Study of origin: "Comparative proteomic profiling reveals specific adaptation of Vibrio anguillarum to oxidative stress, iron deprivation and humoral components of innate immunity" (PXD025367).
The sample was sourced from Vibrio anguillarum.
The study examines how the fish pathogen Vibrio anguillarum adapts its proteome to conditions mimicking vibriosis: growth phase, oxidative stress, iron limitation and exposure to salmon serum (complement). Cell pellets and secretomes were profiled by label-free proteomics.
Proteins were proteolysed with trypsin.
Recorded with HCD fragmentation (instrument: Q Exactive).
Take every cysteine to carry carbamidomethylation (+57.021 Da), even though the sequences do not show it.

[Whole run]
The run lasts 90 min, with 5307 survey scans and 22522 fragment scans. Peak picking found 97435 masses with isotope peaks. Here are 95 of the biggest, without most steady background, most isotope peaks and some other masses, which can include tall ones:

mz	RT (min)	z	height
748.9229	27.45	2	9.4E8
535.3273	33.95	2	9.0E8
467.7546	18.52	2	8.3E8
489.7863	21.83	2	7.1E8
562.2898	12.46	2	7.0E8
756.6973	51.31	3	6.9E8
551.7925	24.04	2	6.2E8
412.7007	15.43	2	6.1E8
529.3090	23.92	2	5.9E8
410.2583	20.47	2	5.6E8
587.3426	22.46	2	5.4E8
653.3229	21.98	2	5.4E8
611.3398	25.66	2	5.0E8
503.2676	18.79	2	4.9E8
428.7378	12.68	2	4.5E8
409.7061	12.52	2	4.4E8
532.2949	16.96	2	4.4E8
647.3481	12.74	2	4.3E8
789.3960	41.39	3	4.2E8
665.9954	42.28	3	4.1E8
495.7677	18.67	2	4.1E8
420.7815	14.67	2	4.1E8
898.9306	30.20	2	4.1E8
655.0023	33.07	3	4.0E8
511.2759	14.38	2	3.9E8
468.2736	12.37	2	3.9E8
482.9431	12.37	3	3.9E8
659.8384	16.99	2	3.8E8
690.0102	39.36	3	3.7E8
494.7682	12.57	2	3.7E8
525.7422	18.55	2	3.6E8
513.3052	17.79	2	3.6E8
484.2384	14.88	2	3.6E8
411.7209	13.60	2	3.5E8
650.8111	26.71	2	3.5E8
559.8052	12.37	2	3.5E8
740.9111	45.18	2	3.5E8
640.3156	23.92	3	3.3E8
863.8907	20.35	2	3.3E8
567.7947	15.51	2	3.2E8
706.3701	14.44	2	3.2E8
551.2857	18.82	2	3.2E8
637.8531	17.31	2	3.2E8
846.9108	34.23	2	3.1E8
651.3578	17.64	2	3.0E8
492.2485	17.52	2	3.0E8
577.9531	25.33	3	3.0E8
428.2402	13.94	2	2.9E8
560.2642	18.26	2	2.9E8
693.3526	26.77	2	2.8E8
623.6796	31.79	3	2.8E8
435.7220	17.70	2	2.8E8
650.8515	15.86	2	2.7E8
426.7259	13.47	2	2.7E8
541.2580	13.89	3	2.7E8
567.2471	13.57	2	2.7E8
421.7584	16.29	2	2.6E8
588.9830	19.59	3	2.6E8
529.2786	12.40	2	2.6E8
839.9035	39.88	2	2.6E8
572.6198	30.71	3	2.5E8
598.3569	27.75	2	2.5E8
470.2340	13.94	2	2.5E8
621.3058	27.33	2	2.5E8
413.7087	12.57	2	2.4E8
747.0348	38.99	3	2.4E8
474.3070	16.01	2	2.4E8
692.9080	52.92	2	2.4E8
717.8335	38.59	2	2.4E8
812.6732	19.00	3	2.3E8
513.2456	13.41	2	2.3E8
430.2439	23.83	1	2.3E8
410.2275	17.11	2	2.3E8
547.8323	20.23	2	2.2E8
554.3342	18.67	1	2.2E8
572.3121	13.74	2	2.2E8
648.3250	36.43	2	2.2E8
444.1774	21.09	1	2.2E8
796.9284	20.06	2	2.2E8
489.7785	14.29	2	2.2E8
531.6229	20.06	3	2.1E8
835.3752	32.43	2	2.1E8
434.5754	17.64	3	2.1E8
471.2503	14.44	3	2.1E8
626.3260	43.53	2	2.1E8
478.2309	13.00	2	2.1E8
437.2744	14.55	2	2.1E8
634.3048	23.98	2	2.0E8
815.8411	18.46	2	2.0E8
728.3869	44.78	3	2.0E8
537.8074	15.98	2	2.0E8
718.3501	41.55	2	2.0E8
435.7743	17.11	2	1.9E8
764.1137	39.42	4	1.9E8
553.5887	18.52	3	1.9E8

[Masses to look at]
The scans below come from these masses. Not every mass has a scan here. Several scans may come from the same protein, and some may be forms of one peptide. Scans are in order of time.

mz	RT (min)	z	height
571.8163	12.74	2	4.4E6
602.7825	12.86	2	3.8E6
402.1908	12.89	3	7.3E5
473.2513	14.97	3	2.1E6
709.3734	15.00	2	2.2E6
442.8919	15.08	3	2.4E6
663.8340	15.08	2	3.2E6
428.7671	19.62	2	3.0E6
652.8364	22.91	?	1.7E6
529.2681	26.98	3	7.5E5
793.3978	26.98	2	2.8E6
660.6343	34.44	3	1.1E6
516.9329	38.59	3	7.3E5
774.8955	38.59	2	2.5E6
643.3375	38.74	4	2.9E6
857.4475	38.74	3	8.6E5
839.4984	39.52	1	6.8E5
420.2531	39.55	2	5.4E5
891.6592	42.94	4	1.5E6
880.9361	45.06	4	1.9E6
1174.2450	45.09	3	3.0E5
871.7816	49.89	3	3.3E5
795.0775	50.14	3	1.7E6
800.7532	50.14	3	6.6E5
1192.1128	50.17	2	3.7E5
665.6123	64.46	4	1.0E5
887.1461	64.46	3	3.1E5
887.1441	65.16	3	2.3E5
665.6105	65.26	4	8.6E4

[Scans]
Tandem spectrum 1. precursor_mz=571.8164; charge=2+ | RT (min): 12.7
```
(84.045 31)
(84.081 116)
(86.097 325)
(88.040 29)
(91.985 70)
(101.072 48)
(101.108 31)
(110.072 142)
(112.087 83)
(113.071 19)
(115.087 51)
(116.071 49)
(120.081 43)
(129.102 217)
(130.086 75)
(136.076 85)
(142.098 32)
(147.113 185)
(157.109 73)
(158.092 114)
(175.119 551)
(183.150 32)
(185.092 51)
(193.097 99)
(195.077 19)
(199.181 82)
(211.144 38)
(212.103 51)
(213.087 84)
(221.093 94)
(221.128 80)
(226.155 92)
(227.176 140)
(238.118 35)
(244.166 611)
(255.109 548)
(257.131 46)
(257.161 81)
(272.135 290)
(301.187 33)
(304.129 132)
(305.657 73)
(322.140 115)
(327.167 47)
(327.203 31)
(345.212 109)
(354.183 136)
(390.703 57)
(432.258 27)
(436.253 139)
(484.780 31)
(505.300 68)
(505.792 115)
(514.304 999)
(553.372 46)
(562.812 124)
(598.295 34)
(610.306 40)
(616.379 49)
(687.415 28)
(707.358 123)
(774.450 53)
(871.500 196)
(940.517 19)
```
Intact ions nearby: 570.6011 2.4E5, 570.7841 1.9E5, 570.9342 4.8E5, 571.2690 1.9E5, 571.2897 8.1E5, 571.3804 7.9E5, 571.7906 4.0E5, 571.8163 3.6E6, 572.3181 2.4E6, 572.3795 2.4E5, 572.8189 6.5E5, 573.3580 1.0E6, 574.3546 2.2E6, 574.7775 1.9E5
Fragment assignments:
  175.119 y1
  432.258 y4
  616.379 y6
  687.415 y7
  774.450 y8
  871.500 y9
  436.253 y9++
  514.304 y10++
  272.135 b2
  598.295 b6
  157.109 y1-H2O
  158.092 y1-NH3
  257.161 y2-NH3
  505.300 y10-H2O++
  505.792 y10-NH3++
  255.109 b2-NH3
  390.703 b8-H2O++
  88.040 a1
  562.812 precursor-H2O++
  185.092 internal-PS
  327.167 internal-PSAA
  86.097 Imm-L/I
  112.087 Imm-R-NH3
Likeliest peptide: DRPSAAISAVR [0.99]

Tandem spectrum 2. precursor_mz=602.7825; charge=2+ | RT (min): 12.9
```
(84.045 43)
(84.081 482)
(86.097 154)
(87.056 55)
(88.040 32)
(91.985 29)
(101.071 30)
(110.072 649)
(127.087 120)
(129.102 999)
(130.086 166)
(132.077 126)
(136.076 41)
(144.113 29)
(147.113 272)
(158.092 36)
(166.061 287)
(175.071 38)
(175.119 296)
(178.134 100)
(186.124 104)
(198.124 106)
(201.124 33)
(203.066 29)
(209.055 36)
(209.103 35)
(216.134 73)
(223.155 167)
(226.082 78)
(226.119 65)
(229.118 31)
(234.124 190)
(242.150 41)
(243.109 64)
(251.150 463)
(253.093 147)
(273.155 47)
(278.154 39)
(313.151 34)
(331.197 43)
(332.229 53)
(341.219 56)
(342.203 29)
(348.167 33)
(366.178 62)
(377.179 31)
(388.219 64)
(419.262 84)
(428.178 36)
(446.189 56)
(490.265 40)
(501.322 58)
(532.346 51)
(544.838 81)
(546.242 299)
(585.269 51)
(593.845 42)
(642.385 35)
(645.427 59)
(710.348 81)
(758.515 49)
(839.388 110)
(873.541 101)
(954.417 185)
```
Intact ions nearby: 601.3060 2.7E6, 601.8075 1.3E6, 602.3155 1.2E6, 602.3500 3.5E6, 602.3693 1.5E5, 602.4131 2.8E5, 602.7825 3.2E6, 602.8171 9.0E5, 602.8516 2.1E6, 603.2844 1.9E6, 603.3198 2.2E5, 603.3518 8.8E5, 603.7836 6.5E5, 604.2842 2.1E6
Fragment assignments:
  175.119 y1
  377.179 y3
  490.265 y4
  710.348 y6
  839.388 y7
  954.417 y8
  546.242 y9++
  251.150 b2
  366.178 b3
  158.092 y1-NH3
  348.167 b3-H2O
  223.155 a2
  84.045 Imm-E-H2O
  86.097 Imm-L/I
  88.040 Imm-D
  110.072 Imm-H
  136.076 Imm-Y
Likeliest peptide: LHDEGYLSDR [0.99]
Likely co-fragmented peptide: DSKDLLLSGKK, charge 2, m/z 602.35; its peaks: y1 147.113, b2 203.066, y3 332.229, y4 419.262, b4 446.189, y5 532.346, y6 645.427, y7 758.515, y8 873.541

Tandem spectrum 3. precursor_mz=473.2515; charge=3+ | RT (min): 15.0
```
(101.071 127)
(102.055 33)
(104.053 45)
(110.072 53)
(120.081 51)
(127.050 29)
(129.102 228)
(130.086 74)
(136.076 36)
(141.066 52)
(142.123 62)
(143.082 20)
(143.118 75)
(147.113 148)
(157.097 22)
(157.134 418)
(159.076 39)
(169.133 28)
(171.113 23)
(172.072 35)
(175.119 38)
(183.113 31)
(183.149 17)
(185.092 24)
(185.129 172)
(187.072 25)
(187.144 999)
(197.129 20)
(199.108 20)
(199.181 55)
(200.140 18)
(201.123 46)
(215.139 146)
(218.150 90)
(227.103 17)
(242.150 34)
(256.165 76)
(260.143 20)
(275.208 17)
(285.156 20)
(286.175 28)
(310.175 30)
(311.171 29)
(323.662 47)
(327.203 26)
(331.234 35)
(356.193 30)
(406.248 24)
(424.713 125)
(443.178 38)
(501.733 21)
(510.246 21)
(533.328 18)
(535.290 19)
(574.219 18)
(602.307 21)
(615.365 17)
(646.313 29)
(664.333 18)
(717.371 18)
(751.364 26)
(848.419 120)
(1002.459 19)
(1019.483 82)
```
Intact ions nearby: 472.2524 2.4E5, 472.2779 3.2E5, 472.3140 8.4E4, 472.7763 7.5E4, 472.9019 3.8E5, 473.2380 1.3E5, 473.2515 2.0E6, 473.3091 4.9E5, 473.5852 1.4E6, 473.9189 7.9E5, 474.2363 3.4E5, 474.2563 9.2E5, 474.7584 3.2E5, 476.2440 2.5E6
Fragment assignments:
  147.113 y1
  275.208 y2
  406.248 y3
  535.290 y4
  664.333 y5
  751.364 y6
  848.419 y7
  424.713 y7++
  1019.483 y9
  510.246 y9++
  602.307 y11++
  215.139 b2
  286.175 b3
  129.102 y1-H2O
  130.086 y1-NH3
  323.662 y5-H2O++
  1002.459 y9-NH3
  501.733 y9-NH3++
  197.129 b2-H2O
  187.144 a2
  143.118 internal-IG-CO
  157.097 internal-PS-CO
  157.134 internal-IA-CO
  171.113 internal-IG
  172.072 internal-GN
  185.092 internal-PS
  185.129 internal-IA
  242.150 internal-AIG
  260.143 internal-MK
  285.156 internal-IGN
  356.193 internal-AIGN
  443.178 internal-PSEE
  574.219 internal-PSEEM
  102.055 Imm-E
  104.053 Imm-M
Likeliest peptide: TIAIGNPSEEMKK [0.99]

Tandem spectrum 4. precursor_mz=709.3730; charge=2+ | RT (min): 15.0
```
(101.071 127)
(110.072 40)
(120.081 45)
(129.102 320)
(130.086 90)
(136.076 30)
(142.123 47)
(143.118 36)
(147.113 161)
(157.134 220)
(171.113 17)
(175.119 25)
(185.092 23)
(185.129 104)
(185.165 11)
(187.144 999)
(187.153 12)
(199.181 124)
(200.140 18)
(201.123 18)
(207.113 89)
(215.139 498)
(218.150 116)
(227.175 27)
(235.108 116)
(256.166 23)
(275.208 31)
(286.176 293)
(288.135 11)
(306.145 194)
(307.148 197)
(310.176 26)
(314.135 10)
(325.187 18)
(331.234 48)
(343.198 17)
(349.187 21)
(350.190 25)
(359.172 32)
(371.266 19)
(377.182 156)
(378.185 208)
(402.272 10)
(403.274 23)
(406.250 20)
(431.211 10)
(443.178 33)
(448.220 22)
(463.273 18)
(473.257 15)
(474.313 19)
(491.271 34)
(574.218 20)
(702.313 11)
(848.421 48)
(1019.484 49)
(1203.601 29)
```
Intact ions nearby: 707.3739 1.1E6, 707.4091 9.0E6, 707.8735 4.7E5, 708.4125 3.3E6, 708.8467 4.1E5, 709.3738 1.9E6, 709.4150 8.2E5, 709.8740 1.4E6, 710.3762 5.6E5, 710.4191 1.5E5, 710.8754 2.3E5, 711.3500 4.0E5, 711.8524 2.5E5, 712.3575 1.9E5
Same neutral mass as scan 3, at another charge and at about the same time. Recurring here: that scan's b2, b3, y1, y2, y3, y7 and y9.
Fragment assignments:
  147.113 y1
  275.208 y2
  406.250 y3
  848.421 y7
  1019.484 y9
  1203.601 y11
  215.139 b2
  286.176 b3
  129.102 y1-H2O
  130.086 y1-NH3
  187.144 a2
  143.118 internal-IG-CO
  157.134 internal-IA-CO
  171.113 internal-IG
  185.092 internal-PS
  185.129 internal-IA
  314.135 internal-PSE
  443.178 internal-PSEE
  574.218 internal-PSEEM
  702.313 internal-PSEEMK
Likeliest peptide: TIAIGNPSEEMKK [0.99]

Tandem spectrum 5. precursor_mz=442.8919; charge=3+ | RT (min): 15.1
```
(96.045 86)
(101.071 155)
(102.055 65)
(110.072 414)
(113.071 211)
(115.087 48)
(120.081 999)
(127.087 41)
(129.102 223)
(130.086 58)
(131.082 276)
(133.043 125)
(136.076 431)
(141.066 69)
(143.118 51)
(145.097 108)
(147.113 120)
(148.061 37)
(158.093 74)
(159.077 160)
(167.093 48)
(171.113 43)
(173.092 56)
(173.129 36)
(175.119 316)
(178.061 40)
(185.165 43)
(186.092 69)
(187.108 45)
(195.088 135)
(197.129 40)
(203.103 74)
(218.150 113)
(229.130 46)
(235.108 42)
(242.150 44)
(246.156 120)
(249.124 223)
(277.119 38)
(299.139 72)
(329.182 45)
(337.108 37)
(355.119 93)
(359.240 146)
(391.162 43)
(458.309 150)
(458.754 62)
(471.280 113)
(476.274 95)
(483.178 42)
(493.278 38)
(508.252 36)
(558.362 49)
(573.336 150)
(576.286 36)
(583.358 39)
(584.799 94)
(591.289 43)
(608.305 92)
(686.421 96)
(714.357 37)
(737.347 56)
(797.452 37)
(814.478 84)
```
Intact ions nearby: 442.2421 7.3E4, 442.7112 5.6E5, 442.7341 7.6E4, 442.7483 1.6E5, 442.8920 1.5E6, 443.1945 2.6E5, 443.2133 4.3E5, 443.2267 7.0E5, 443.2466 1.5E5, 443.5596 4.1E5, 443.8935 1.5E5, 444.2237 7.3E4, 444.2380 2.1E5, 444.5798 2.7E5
Fragment assignments:
  175.119 y1
  246.156 y2
  359.240 y3
  458.309 y4
  573.336 y5
  686.421 y6
  814.478 y7
  476.274 y8++
  584.799 y10++
  159.077 b2
  158.093 y1-NH3
  229.130 y2-NH3
  797.452 y7-NH3
  576.286 y10-NH3++
  141.066 b2-H2O
  131.082 a2
  355.119 internal-CGH
  483.178 internal-CGHQ
  101.071 Imm-Q
  110.072 Imm-H
  133.043 Imm-C(cam)
Likeliest peptide: GTCGHQLDVLAR [0.99]

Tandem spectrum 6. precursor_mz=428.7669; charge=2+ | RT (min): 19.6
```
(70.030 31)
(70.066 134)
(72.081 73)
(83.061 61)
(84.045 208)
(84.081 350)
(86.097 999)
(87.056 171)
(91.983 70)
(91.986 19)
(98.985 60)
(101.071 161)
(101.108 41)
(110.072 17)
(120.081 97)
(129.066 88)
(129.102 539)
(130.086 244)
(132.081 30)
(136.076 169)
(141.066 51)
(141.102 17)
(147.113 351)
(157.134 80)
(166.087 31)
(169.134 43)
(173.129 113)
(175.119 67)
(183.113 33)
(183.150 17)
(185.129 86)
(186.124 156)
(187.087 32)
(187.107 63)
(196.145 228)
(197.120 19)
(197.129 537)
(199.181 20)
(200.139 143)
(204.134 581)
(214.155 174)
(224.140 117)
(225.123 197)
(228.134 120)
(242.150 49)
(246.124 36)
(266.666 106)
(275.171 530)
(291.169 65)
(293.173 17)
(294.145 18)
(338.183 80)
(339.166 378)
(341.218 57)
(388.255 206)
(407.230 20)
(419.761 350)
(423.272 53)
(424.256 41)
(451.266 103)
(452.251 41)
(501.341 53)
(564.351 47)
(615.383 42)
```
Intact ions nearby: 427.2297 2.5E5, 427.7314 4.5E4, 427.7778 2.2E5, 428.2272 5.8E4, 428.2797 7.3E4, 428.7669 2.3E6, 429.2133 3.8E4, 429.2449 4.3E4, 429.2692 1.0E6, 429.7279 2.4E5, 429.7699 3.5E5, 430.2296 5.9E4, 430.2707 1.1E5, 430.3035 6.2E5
Fragment assignments:
  147.113 y1
  204.134 y2
  275.171 y3
  388.255 y4
  501.341 y5
  615.383 y6
  242.150 b2
  129.102 y1-H2O
  130.086 y1-NH3
  186.124 y2-H2O
  187.107 y2-NH3
  224.140 b2-H2O
  225.123 b2-NH3
  338.183 b3-H2O
  339.166 b3-NH3
  451.266 b4-H2O
  452.251 b4-NH3
  564.351 b5-H2O
  101.071 a1
  214.155 a2
  419.761 precursor-H2O++
  129.066 internal-AG
  157.134 internal-LA-CO
  185.129 internal-LA
  200.139 internal-LN-CO
  228.134 internal-LN
  341.218 internal-LNL
  84.045 Imm-Q-NH3
  84.081 Imm-K-NH3
  86.097 Imm-L/I
  87.056 Imm-N
  101.108 Imm-K
Likeliest peptide: QLNLLAGK [0.99]

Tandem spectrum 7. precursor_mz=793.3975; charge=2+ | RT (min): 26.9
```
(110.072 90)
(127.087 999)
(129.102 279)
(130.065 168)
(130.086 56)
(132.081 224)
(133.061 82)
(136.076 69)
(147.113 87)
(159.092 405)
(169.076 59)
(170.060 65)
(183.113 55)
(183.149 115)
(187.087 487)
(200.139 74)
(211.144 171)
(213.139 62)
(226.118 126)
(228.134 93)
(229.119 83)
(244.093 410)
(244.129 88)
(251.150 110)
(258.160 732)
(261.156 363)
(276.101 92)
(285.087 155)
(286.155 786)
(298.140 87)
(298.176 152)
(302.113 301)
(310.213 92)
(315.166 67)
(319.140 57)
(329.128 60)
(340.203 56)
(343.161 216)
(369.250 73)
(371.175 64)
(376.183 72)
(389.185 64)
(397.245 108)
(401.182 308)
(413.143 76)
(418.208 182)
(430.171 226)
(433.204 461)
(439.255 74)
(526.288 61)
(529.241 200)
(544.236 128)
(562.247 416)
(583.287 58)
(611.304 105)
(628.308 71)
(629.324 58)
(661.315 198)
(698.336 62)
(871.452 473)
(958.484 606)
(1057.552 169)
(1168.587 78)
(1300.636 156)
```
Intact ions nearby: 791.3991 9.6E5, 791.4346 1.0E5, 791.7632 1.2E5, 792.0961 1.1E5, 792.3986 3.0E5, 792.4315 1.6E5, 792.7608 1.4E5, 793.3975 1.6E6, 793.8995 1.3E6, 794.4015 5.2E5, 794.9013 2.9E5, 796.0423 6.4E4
Fragment assignments:
  147.113 y1
  261.156 y2
  376.183 y3
  433.204 y4
  562.247 y5
  661.315 y6
  871.452 y8
  958.484 y9
  1057.552 y10
  1300.636 y12
  286.155 b2
  401.182 b3
  529.241 b4
  628.308 b5
  129.102 y1-H2O
  130.086 y1-NH3
  244.129 y2-NH3
  544.236 y5-H2O
  1168.587 y11-NH3
  258.160 a2
  183.149 internal-PL-CO
  200.139 internal-QV-CO
  211.144 internal-PL
  228.134 internal-QV
  229.119 internal-VE
  244.093 internal-DQ
  298.176 internal-SPL
  302.113 internal-WD
  310.213 internal-PLV
  315.166 internal-QVS
  343.161 internal-DQV
  397.245 internal-VSPL
  430.171 internal-WDQ
  439.255 internal-PLVE
  611.304 internal-PLVEGD
  159.092 Imm-W
Likeliest peptide: VWDQVSPLVEGDNK [0.99]

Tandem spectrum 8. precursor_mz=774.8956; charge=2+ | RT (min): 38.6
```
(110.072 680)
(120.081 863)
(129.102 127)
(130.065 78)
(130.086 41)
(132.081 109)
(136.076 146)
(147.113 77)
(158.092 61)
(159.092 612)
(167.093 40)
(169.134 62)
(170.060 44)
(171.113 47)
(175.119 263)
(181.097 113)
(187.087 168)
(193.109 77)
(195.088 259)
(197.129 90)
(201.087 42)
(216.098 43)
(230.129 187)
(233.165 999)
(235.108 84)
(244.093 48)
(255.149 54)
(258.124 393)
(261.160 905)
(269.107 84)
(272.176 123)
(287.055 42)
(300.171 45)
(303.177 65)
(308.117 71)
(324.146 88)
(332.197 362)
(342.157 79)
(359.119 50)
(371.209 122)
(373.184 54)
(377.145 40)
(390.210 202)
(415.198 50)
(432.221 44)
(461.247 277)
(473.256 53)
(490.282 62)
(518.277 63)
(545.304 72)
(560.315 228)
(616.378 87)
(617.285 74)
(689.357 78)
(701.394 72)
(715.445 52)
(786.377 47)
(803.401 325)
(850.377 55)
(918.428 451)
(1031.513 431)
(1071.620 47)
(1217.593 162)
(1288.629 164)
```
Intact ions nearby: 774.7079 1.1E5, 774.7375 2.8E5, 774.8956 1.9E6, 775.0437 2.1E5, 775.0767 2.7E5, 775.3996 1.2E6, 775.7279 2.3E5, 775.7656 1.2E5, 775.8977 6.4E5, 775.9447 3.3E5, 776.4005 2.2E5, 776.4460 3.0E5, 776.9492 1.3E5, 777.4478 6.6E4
Fragment assignments:
  175.119 y1
  303.177 y2
  390.210 y3
  461.247 y4
  560.315 y5
  689.357 y6
  803.401 y7
  918.428 y8
  1031.513 y9
  1217.593 y10
  1288.629 y11
  261.160 b2
  332.197 b3
  518.277 b4
  158.092 y1-NH3
  373.184 y3-NH3
  786.377 y7-NH3
  233.165 a2
  490.282 a4
  171.113 internal-VA
  216.098 internal-SQ
  230.129 internal-AW-CO
  244.093 internal-NE
  258.124 internal-AW
  272.176 internal-WL-CO
  300.171 internal-WL
  359.119 internal-DNE
  371.209 internal-LAW
  415.198 internal-WLD
  120.081 Imm-F
  159.092 Imm-W
Likeliest peptide: FLAWLDNEVASQR [0.99]

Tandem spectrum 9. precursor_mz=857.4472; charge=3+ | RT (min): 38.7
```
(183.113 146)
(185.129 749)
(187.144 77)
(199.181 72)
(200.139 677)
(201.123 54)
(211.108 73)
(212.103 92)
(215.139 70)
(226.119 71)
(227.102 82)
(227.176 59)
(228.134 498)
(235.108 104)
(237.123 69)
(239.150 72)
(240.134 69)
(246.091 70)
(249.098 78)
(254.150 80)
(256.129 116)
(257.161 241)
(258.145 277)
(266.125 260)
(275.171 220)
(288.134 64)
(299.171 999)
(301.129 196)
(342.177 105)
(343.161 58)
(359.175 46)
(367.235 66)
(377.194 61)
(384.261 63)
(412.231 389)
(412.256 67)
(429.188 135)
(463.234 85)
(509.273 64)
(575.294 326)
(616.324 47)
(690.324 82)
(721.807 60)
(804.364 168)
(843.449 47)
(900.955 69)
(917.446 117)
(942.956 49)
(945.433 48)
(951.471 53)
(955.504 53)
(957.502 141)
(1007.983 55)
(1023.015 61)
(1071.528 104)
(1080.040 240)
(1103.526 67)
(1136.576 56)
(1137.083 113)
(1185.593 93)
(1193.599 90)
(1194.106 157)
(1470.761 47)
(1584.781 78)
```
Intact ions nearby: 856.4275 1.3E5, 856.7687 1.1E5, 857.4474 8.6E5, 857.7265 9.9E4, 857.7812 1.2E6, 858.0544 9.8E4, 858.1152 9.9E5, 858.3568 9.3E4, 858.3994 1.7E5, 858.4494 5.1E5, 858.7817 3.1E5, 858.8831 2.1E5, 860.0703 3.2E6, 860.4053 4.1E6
Fragment assignments:
  275.171 y2
  412.231 y3
  575.294 y4
  690.324 y5
  804.364 y6
  917.446 y7
  1103.526 y8
  900.955 y14++
  957.502 y15++
  1023.015 y16++
  1136.576 y18++
  1193.599 y19++
  185.129 b2
  299.171 b3
  412.256 b4
  257.161 y2-H2O
  258.145 y2-NH3
  509.273 b5-NH3
  1071.528 b18-NH3++
  384.261 a4
  187.144 internal-LT-CO
  200.139 internal-IN-CO
  215.139 internal-LT
  227.102 internal-PE
  228.134 internal-IN
  246.091 internal-NM
  266.125 internal-HQ
  288.134 internal-TW
  301.129 internal-YH
  342.177 internal-NIN
  343.161 internal-LND
  359.175 internal-INM
  429.188 internal-YHQ
  1137.083 y18++ M+1
  1194.106 y19++ M+1
Likeliest peptide: AININMLTRPELTWLNDYHQK [0.99]

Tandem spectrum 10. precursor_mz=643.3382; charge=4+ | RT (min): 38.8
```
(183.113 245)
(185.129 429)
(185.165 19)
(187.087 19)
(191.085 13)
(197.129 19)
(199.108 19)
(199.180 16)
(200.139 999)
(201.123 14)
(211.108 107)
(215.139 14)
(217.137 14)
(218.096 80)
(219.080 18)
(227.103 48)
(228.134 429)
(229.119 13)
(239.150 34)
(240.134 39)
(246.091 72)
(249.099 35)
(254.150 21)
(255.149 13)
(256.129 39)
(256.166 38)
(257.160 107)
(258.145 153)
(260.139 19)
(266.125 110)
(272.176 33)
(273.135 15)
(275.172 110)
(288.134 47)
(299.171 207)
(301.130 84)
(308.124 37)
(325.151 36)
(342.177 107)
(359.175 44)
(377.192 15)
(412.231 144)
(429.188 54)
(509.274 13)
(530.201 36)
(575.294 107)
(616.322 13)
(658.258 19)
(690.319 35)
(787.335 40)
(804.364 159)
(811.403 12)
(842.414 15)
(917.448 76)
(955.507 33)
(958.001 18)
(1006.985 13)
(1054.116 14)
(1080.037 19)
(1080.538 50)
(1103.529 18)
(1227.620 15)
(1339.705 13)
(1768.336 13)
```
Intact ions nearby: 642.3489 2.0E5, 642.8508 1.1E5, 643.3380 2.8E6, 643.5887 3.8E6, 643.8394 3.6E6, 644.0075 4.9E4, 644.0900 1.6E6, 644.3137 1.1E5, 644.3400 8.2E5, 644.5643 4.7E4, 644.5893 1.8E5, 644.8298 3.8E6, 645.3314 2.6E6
The same neutral mass as scan 9, in a different charge state and at about the same time. Shared peaks include scan 9's b3, y2, y3, y4, y5, y6, y7 and y8.
Fragment assignments:
  275.172 y2
  412.231 y3
  575.294 y4
  690.319 y5
  804.364 y6
  917.448 y7
  1103.529 y8
  185.129 b2
  299.171 b3
  257.160 y2-H2O
  258.145 y2-NH3
  787.335 y6-NH3
  509.274 b5-NH3
  342.177 internal-NIN
  359.175 internal-INM
  429.188 internal-YHQ
  530.201 internal-NDYH
Likeliest peptide: AININMLTRPELTWLNDYHQK [0.90]

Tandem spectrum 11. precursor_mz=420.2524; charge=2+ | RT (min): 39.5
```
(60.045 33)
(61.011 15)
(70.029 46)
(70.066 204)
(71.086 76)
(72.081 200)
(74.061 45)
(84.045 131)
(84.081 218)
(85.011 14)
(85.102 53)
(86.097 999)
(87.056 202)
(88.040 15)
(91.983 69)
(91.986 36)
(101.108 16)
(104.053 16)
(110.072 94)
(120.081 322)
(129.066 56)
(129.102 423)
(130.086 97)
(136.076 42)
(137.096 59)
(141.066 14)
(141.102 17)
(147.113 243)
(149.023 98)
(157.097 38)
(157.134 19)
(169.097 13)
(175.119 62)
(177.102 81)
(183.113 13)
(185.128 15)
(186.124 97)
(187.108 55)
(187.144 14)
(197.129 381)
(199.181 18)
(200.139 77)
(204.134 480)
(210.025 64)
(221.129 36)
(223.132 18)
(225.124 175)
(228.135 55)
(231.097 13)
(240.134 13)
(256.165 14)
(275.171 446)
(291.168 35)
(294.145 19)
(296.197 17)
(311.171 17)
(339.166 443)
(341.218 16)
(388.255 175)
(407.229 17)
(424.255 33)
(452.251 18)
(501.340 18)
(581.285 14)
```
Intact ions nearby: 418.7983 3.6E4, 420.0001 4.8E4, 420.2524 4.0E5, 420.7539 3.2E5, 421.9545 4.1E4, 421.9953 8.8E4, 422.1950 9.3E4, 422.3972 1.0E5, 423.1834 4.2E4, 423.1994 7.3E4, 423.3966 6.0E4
Against scan 6, this peptide measures about 17.03 Da lighter. The peaks in common include that scan's y1, y2, y3, y4 and y5. Shifted by that mass: that scan's b2 to 225.124.
Fragment assignments:
  147.113 y1
  204.134 y2
  275.171 y3
  388.255 y4
  501.340 y5
  225.124 b2
  339.166 b3
  452.251 b4
  129.102 y1-H2O
  130.086 y1-NH3
  186.124 y2-H2O
  187.108 y2-NH3
  84.045 a1
  197.129 a2
  311.171 a3
  424.255 a4
  129.066 internal-AG
  157.134 internal-LA-CO
  185.128 internal-LA
  200.139 internal-LN-CO
  228.135 internal-LN
  341.218 internal-LNL
  84.081 Imm-K-NH3
  86.097 Imm-L/I
  87.056 Imm-N
  101.108 Imm-K
Likeliest peptide: [-17.0265]-QLNLLAGK [0.99]

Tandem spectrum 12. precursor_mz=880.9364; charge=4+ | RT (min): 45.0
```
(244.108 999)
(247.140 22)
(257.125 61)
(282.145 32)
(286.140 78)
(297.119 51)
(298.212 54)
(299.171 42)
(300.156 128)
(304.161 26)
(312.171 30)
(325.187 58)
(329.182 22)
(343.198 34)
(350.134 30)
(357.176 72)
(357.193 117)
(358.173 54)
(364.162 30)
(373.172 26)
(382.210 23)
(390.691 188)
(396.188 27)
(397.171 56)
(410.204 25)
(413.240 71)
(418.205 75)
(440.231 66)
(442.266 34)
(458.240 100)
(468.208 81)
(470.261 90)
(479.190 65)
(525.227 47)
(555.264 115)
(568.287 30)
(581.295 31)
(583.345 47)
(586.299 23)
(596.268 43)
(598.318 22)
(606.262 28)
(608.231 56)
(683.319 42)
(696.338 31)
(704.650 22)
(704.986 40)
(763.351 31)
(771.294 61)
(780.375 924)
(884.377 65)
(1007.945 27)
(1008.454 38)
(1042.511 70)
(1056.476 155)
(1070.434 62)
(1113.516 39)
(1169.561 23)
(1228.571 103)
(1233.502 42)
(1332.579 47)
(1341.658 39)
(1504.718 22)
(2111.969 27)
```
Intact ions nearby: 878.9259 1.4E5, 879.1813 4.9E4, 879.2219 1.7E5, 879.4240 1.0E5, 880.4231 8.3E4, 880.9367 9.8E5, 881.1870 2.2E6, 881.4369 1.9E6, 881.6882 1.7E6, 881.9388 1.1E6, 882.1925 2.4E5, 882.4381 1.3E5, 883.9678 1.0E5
Fragment assignments:
  304.161 y2
  418.205 y3
  555.264 y4
  683.319 y5
  780.375 y6
  390.691 y6++
  1042.511 y8
  1228.571 y10
  1341.658 y11
  1504.718 y12
  1007.945 y16++
  1056.476 y17++
  704.650 y17+++
  1169.561 y19++
  244.108 b2
  357.193 b3
  458.240 b4
  586.299 b5
  763.351 y6-NH3
  568.287 b5-H2O
  257.125 internal-QQ
  286.140 internal-GLD
  298.212 internal-AII
  299.171 internal-QGL
  300.156 internal-LDA
  325.187 internal-VPQ
  343.198 internal-LTQ
  350.134 internal-GEY
  357.176 internal-GLDA
  358.173 internal-TQQ
  364.162 internal-PHE
  413.240 internal-LDAI
  479.190 internal-PHED
  606.262 internal-PQHNE
  608.231 internal-PHEDE
  771.294 internal-PHEDEY
  704.986 y17+++ M+1
  1008.454 y16++ M+1
Likeliest peptide: GWLTQQGLDAIIIPHEDEYLGEYVPQHNER [0.99]

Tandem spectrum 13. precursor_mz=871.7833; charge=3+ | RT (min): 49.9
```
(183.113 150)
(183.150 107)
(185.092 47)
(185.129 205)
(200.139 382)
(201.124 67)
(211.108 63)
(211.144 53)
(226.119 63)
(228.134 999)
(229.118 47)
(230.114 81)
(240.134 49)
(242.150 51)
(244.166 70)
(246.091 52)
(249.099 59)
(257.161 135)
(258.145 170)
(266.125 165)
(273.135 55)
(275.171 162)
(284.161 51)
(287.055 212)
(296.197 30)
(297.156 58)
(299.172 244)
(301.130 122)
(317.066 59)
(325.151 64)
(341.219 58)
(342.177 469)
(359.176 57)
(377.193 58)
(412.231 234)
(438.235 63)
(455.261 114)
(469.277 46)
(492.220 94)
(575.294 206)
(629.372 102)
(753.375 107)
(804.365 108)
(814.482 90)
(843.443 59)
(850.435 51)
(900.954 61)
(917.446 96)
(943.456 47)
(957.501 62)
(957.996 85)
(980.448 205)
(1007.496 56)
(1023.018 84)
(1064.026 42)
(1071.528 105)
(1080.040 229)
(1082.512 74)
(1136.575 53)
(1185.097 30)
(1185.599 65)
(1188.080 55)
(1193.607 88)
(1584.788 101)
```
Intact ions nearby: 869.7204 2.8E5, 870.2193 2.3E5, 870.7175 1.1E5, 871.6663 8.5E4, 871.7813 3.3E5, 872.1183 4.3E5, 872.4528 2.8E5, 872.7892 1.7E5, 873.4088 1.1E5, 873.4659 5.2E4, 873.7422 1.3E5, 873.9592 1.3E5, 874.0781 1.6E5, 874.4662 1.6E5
Relative to scan 10, this peptide measures about 43.00 Da heavier. Recurring here: scan 10's y2, y3, y4, y6 and y7. Moved by the same mass: scan 10's b2 to 228.134, b3 to 342.177.
Fragment assignments:
  275.171 y2
  412.231 y3
  575.294 y4
  804.365 y6
  917.446 y7
  850.435 y13++
  900.954 y14++
  957.501 y15++
  1023.018 y16++
  1080.040 y17++
  1136.575 y18++
  1193.607 y19++
  228.134 b2
  342.177 b3
  455.261 b4
  257.161 y2-H2O
  258.145 y2-NH3
  1071.528 y17-NH3++
  1185.097 y19-NH3++
  325.151 b3-NH3
  438.235 b4-NH3
  200.139 a2
  246.091 internal-NM
  266.125 internal-HQ
  273.135 internal-YH-CO
  301.130 internal-YH
  341.219 internal-INI
  359.176 internal-INM
  957.996 y15++ M+1
  1185.599 y19-NH3++ M+1
Likeliest peptide: [+43.0058]-AININMLTRPELTWLNDYHQK [0.80]

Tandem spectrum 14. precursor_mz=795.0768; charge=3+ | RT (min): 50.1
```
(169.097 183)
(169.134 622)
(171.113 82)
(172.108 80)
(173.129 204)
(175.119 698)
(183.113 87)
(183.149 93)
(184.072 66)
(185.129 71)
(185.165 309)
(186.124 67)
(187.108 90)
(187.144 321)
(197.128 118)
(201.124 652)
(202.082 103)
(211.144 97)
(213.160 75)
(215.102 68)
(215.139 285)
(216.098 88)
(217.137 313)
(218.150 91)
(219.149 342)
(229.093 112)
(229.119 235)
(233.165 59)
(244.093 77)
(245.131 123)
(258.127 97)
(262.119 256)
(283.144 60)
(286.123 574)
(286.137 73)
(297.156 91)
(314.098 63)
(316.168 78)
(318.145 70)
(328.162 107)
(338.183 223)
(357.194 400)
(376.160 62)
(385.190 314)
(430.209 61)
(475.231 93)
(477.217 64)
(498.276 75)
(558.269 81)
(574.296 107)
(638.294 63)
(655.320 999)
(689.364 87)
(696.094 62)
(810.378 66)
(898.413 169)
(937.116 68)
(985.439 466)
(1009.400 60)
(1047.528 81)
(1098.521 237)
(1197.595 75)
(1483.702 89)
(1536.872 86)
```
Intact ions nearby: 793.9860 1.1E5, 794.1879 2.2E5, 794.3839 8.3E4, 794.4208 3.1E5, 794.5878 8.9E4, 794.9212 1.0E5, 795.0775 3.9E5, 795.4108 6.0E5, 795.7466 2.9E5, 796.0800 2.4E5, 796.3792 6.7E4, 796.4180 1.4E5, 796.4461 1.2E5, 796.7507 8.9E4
Fragment assignments:
  175.119 y1
  338.183 y2
  558.269 y4
  655.320 y5
  328.162 y5++
  898.413 y7
  985.439 y8
  1098.521 y9
  1197.595 y10
  475.231 b4
  574.296 b5
  638.294 y5-NH3
  219.149 a2
  286.123 internal-PGM
  318.145 internal-PGY
  376.160 internal-FNN
  385.190 internal-PGMV
  498.276 internal-PGMVL
Likeliest peptide: VFNNVTLLPGMVLSNEPGYYR [0.99]

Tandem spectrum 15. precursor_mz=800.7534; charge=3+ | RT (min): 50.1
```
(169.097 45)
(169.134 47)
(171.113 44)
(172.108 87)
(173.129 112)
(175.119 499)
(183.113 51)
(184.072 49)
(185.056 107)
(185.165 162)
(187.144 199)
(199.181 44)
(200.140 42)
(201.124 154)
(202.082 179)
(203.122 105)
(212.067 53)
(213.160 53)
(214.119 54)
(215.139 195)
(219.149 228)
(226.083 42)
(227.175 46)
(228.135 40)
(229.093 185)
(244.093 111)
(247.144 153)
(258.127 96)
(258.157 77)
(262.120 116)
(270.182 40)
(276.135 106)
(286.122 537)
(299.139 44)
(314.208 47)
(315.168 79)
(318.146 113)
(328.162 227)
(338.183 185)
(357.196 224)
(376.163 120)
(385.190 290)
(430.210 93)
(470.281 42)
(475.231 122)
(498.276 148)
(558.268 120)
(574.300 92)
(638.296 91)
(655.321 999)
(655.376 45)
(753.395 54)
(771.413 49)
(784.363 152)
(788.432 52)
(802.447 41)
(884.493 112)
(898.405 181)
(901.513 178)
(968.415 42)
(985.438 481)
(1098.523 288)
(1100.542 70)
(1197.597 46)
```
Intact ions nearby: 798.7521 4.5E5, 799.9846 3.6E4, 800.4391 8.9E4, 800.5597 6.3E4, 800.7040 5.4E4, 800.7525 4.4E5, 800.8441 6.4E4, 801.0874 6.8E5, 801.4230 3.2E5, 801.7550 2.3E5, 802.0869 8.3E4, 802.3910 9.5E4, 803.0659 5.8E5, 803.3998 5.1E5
Fragment assignments:
  175.119 y1
  338.183 y2
  558.268 y4
  655.321 y5
  328.162 y5++
  784.363 y6
  898.405 y7
  985.438 y8
  1098.523 y9
  1197.597 y10
  247.144 b2
  475.231 b4
  574.300 b5
  788.432 b7
  901.513 b8
  638.296 y5-NH3
  968.415 y8-NH3
  884.493 b8-NH3
  219.149 a2
  173.129 internal-VT-CO
  183.113 internal-VT-H2O
  184.072 internal-SN-H2O
  185.165 internal-VL-CO
  187.144 internal-TL-CO
  199.181 internal-LL-CO
  201.124 internal-VT
  202.082 internal-SN
  213.160 internal-VL
  214.119 internal-NV
  215.139 internal-TL
  226.083 internal-NE-H2O
  227.175 internal-LL
  229.093 internal-NN
  244.093 internal-NE
  262.120 internal-FN
  314.208 internal-VTL
  315.168 internal-NVT
  318.146 internal-PGY
  376.163 internal-FNN
Likeliest peptide: VFNNVTLLPGM[+15.9949]VLSNEPGYYR as its M+1 isotope [0.85]

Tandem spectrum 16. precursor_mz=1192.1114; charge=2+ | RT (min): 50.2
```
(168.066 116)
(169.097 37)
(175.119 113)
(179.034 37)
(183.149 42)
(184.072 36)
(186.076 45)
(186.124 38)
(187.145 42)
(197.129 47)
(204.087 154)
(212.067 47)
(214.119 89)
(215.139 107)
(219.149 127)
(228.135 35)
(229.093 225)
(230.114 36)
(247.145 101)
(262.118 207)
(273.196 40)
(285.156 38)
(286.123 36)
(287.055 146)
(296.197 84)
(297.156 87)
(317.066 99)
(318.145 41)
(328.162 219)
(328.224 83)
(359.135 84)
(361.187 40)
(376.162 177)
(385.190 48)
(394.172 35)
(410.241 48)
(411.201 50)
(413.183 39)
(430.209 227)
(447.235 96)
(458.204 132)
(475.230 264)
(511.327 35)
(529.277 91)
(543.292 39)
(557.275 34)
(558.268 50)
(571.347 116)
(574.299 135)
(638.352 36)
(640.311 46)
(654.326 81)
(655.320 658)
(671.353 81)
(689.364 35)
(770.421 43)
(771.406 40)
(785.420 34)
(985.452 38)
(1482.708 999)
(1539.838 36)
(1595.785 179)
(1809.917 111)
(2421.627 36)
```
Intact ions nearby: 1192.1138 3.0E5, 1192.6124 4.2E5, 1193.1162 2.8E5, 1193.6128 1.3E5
Same neutral mass as scan 14, at another charge and at about the same time. The peaks in common include scan 14's b4, b5, y1, y4 and y5.
Fragment assignments:
  175.119 y1
  558.268 y4
  655.320 y5
  1482.708 y13
  1595.785 y14
  1809.917 y16
  247.145 b2
  361.187 b3
  475.230 b4
  574.299 b5
  458.204 b4-NH3
  557.275 b5-NH3
  770.421 b7-H2O
  771.406 b7-NH3
  219.149 a2
  447.235 a4
  186.124 internal-NV-CO
  187.145 internal-TL-CO
  197.129 internal-TL-H2O
  214.119 internal-NV
  215.139 internal-TL
  229.093 internal-NN
  262.118 internal-FN
  286.123 internal-PGM
  318.145 internal-PGY
  328.162 internal-NNV
  328.224 internal-TLL
  376.162 internal-FNN
  385.190 internal-PGMV
Likeliest peptide: VFNNVTLLPGMVLSNEPGYYR [0.99]

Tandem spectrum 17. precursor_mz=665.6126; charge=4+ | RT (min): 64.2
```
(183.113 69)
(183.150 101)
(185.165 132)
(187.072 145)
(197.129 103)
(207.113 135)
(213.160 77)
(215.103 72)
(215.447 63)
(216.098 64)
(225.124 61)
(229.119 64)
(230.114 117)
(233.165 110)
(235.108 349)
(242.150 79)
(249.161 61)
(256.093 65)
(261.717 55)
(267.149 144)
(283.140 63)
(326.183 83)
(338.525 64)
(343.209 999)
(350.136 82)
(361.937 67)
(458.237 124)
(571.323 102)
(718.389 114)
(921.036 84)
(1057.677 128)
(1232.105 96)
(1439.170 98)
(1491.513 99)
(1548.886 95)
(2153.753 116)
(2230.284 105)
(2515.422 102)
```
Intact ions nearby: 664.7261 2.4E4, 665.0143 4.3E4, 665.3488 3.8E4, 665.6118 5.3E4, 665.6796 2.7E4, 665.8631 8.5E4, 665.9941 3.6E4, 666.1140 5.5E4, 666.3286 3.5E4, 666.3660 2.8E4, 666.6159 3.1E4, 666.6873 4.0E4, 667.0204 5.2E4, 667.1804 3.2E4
Fragment assignments:
  343.209 y3
  458.237 y4
  571.323 y5
  718.389 y6
  1057.677 b10
  326.183 y3-NH3
  183.150 a2
  350.136 internal-YAD
Likeliest peptide: LPVLLSHAIIYADSSVDFFLDPAR [0.60]

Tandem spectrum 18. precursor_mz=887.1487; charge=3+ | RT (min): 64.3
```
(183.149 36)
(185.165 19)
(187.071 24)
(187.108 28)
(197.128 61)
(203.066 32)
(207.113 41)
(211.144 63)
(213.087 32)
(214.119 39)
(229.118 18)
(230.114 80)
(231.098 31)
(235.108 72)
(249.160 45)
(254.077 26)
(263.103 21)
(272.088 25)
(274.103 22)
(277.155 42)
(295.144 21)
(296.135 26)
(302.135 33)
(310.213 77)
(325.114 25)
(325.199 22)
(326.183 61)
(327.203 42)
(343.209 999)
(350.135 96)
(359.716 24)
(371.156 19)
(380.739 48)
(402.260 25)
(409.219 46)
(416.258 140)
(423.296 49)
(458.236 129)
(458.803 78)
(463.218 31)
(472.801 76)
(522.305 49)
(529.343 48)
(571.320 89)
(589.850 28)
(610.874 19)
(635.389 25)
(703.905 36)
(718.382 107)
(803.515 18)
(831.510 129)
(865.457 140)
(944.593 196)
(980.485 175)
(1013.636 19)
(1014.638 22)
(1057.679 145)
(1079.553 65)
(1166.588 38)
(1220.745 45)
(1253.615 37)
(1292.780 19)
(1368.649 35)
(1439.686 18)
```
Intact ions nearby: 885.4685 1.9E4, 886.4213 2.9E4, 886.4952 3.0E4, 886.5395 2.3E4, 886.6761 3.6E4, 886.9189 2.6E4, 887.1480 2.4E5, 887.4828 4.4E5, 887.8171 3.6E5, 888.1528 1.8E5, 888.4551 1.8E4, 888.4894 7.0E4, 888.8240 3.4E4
Fragment assignments:
  343.209 y3
  458.236 y4
  571.320 y5
  718.382 y6
  865.457 y7
  980.485 y8
  1079.553 y9
  1166.588 y10
  1253.615 y11
  1368.649 y12
  1439.686 y13
  211.144 b2
  310.213 b3
  423.296 b4
  380.739 b7++
  831.510 b8
  416.258 b8++
  944.593 b9
  472.801 b9++
  1057.679 b10
  529.343 b10++
  1220.745 b11
  610.874 b11++
  703.905 b13++
  325.199 y3-H2O
  326.183 y3-NH3
  277.155 y5-H2O++
  183.149 a2
  803.515 a8
  187.071 internal-AD
  187.108 internal-SV
  197.128 internal-PV
  203.066 internal-DS
  207.113 internal-YA-CO
  213.087 internal-DP
  229.118 internal-LD
  235.108 internal-YA
  263.103 internal-DF
  274.103 internal-ADS
  295.144 internal-FF
  296.135 internal-SHA
  302.135 internal-SVD
  350.135 internal-YAD
  409.219 internal-LSHA
  463.218 internal-IYAD
Likeliest peptide: LPVLLSHAIIYADSSVDFFLDPAR [0.99]

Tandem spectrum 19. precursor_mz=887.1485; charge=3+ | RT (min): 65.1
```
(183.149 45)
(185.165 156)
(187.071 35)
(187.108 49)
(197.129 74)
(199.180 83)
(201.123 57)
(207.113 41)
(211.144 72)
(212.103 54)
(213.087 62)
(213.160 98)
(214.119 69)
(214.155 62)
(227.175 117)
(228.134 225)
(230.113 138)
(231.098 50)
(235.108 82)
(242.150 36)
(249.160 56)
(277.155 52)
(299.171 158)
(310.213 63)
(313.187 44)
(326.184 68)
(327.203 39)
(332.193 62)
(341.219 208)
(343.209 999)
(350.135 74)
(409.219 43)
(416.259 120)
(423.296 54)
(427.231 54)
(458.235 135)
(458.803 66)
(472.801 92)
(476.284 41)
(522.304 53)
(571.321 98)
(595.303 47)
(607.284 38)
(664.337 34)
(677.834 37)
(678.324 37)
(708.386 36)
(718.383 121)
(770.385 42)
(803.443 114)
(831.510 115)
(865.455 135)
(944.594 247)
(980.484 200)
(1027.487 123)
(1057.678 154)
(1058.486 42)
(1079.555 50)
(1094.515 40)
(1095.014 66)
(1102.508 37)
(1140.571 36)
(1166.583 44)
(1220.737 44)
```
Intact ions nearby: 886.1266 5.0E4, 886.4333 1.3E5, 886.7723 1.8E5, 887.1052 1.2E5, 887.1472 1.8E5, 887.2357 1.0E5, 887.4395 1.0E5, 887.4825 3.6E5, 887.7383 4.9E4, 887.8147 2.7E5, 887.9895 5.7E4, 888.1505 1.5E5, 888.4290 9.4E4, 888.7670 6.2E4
Same precursor as scan 18. Recurring here: scan 18's y3, y4, y5, y6, y7, y8, y9 and y10.
Fragment assignments:
  343.209 y3
  458.235 y4
  571.321 y5
  718.383 y6
  865.455 y7
  980.484 y8
  1079.555 y9
  1166.583 y10
  211.144 b2
  310.213 b3
  423.296 b4
  831.510 b8
  416.259 b8++
  944.594 b9
  472.801 b9++
  1057.678 b10
  1220.737 b11
  326.184 y3-NH3
  277.155 y5-H2O++
  183.149 a2
  185.165 internal-VL-CO
  187.071 internal-AD
  187.108 internal-SV
  197.129 internal-PV
  199.180 internal-LL-CO
  201.123 internal-LS
  207.113 internal-YA-CO
  213.087 internal-DP
  213.160 internal-VL
  227.175 internal-LL
  235.108 internal-YA
  350.135 internal-YAD
  409.219 internal-LSHA
Likeliest peptide: LPVLLSHAIIYADSSVDFFLDPAR [0.99]

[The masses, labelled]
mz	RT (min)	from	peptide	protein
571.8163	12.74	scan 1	DRPSAAISAVR	Aminopeptidase P family protein (A0AAW4AVG3)
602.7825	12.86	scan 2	LHDEGYLSDR	Aminopeptidase P family protein (A0AAW4AVG3)
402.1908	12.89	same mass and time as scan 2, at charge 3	LHDEGYLSDR	Aminopeptidase P family protein (A0AAW4AVG3)
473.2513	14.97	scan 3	TIAIGNPSEEMKK	Aminopeptidase P family protein (A0AAW4AVG3)
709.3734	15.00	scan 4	TIAIGNPSEEMKK	Aminopeptidase P family protein (A0AAW4AVG3)
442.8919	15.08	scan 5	GTCGHQLDVLAR	Aminopeptidase P family protein (A0AAW4AVG3)
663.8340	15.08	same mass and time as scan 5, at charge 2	GTCGHQLDVLAR	Aminopeptidase P family protein (A0AAW4AVG3)
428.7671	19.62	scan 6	QLNLLAGK	Aminopeptidase P family protein (A0AAW4AVG3)
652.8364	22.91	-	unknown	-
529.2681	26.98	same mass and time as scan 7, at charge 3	VWDQVSPLVEGDNK	Aminopeptidase P family protein (A0AAW4AVG3)
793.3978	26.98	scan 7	VWDQVSPLVEGDNK	Aminopeptidase P family protein (A0AAW4AVG3)
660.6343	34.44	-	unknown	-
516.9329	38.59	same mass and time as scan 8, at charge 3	FLAWLDNEVASQR	Aminopeptidase P family protein (A0AAW4AVG3)
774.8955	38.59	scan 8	FLAWLDNEVASQR	Aminopeptidase P family protein (A0AAW4AVG3)
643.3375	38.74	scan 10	AININMLTRPELTWLNDYHQK	Aminopeptidase P family protein (A0AAW4AVG3)
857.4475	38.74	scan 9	AININMLTRPELTWLNDYHQK	Aminopeptidase P family protein (A0AAW4AVG3)
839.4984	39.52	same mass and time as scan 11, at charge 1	[-17.0265]-QLNLLAGK	Aminopeptidase P family protein (A0AAW4AVG3)
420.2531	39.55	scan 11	[-17.0265]-QLNLLAGK	Aminopeptidase P family protein (A0AAW4AVG3)
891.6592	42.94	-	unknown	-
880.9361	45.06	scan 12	GWLTQQGLDAIIIPHEDEYLGEYVPQHNER	Aminopeptidase P family protein (A0AAW4AVG3)
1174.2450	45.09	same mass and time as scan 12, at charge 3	GWLTQQGLDAIIIPHEDEYLGEYVPQHNER	Aminopeptidase P family protein (A0AAW4AVG3)
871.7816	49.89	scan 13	[+43.0058]-AININMLTRPELTWLNDYHQK (uncertain)	Aminopeptidase P family protein (A0AAW4AVG3), if the peptide is right
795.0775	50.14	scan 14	VFNNVTLLPGMVLSNEPGYYR	Aminopeptidase P family protein (A0AAW4AVG3)
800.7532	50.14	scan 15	VFNNVTLLPGM[+15.9949]VLSNEPGYYR as its M+1 isotope	Aminopeptidase P family protein (A0AAW4AVG3)
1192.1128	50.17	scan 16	VFNNVTLLPGMVLSNEPGYYR	Aminopeptidase P family protein (A0AAW4AVG3)
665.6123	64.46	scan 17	LPVLLSHAIIYADSSVDFFLDPAR (uncertain)	Aminopeptidase P family protein (A0AAW4AVG3), if the peptide is right
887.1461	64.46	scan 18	LPVLLSHAIIYADSSVDFFLDPAR	Aminopeptidase P family protein (A0AAW4AVG3)
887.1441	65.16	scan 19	LPVLLSHAIIYADSSVDFFLDPAR	Aminopeptidase P family protein (A0AAW4AVG3)
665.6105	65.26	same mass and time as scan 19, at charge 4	LPVLLSHAIIYADSSVDFFLDPAR	Aminopeptidase P family protein (A0AAW4AVG3)

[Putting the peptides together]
- Scans 1, 2, 3, 4, 5, 6, 7, 8, 9, 10, 11, 12, 14, 15, 16, 18 and 19: 11 peptides of Aminopeptidase P family protein (EAY07_18305, A0AAW4AVG3). These scans cover residues 32-61, 166-176, 228-251, 275-282, 342-364, 430-442, 462-473, 507-527 and 567-601 of its 614 residues. Scans 13 and 17 may belong here too.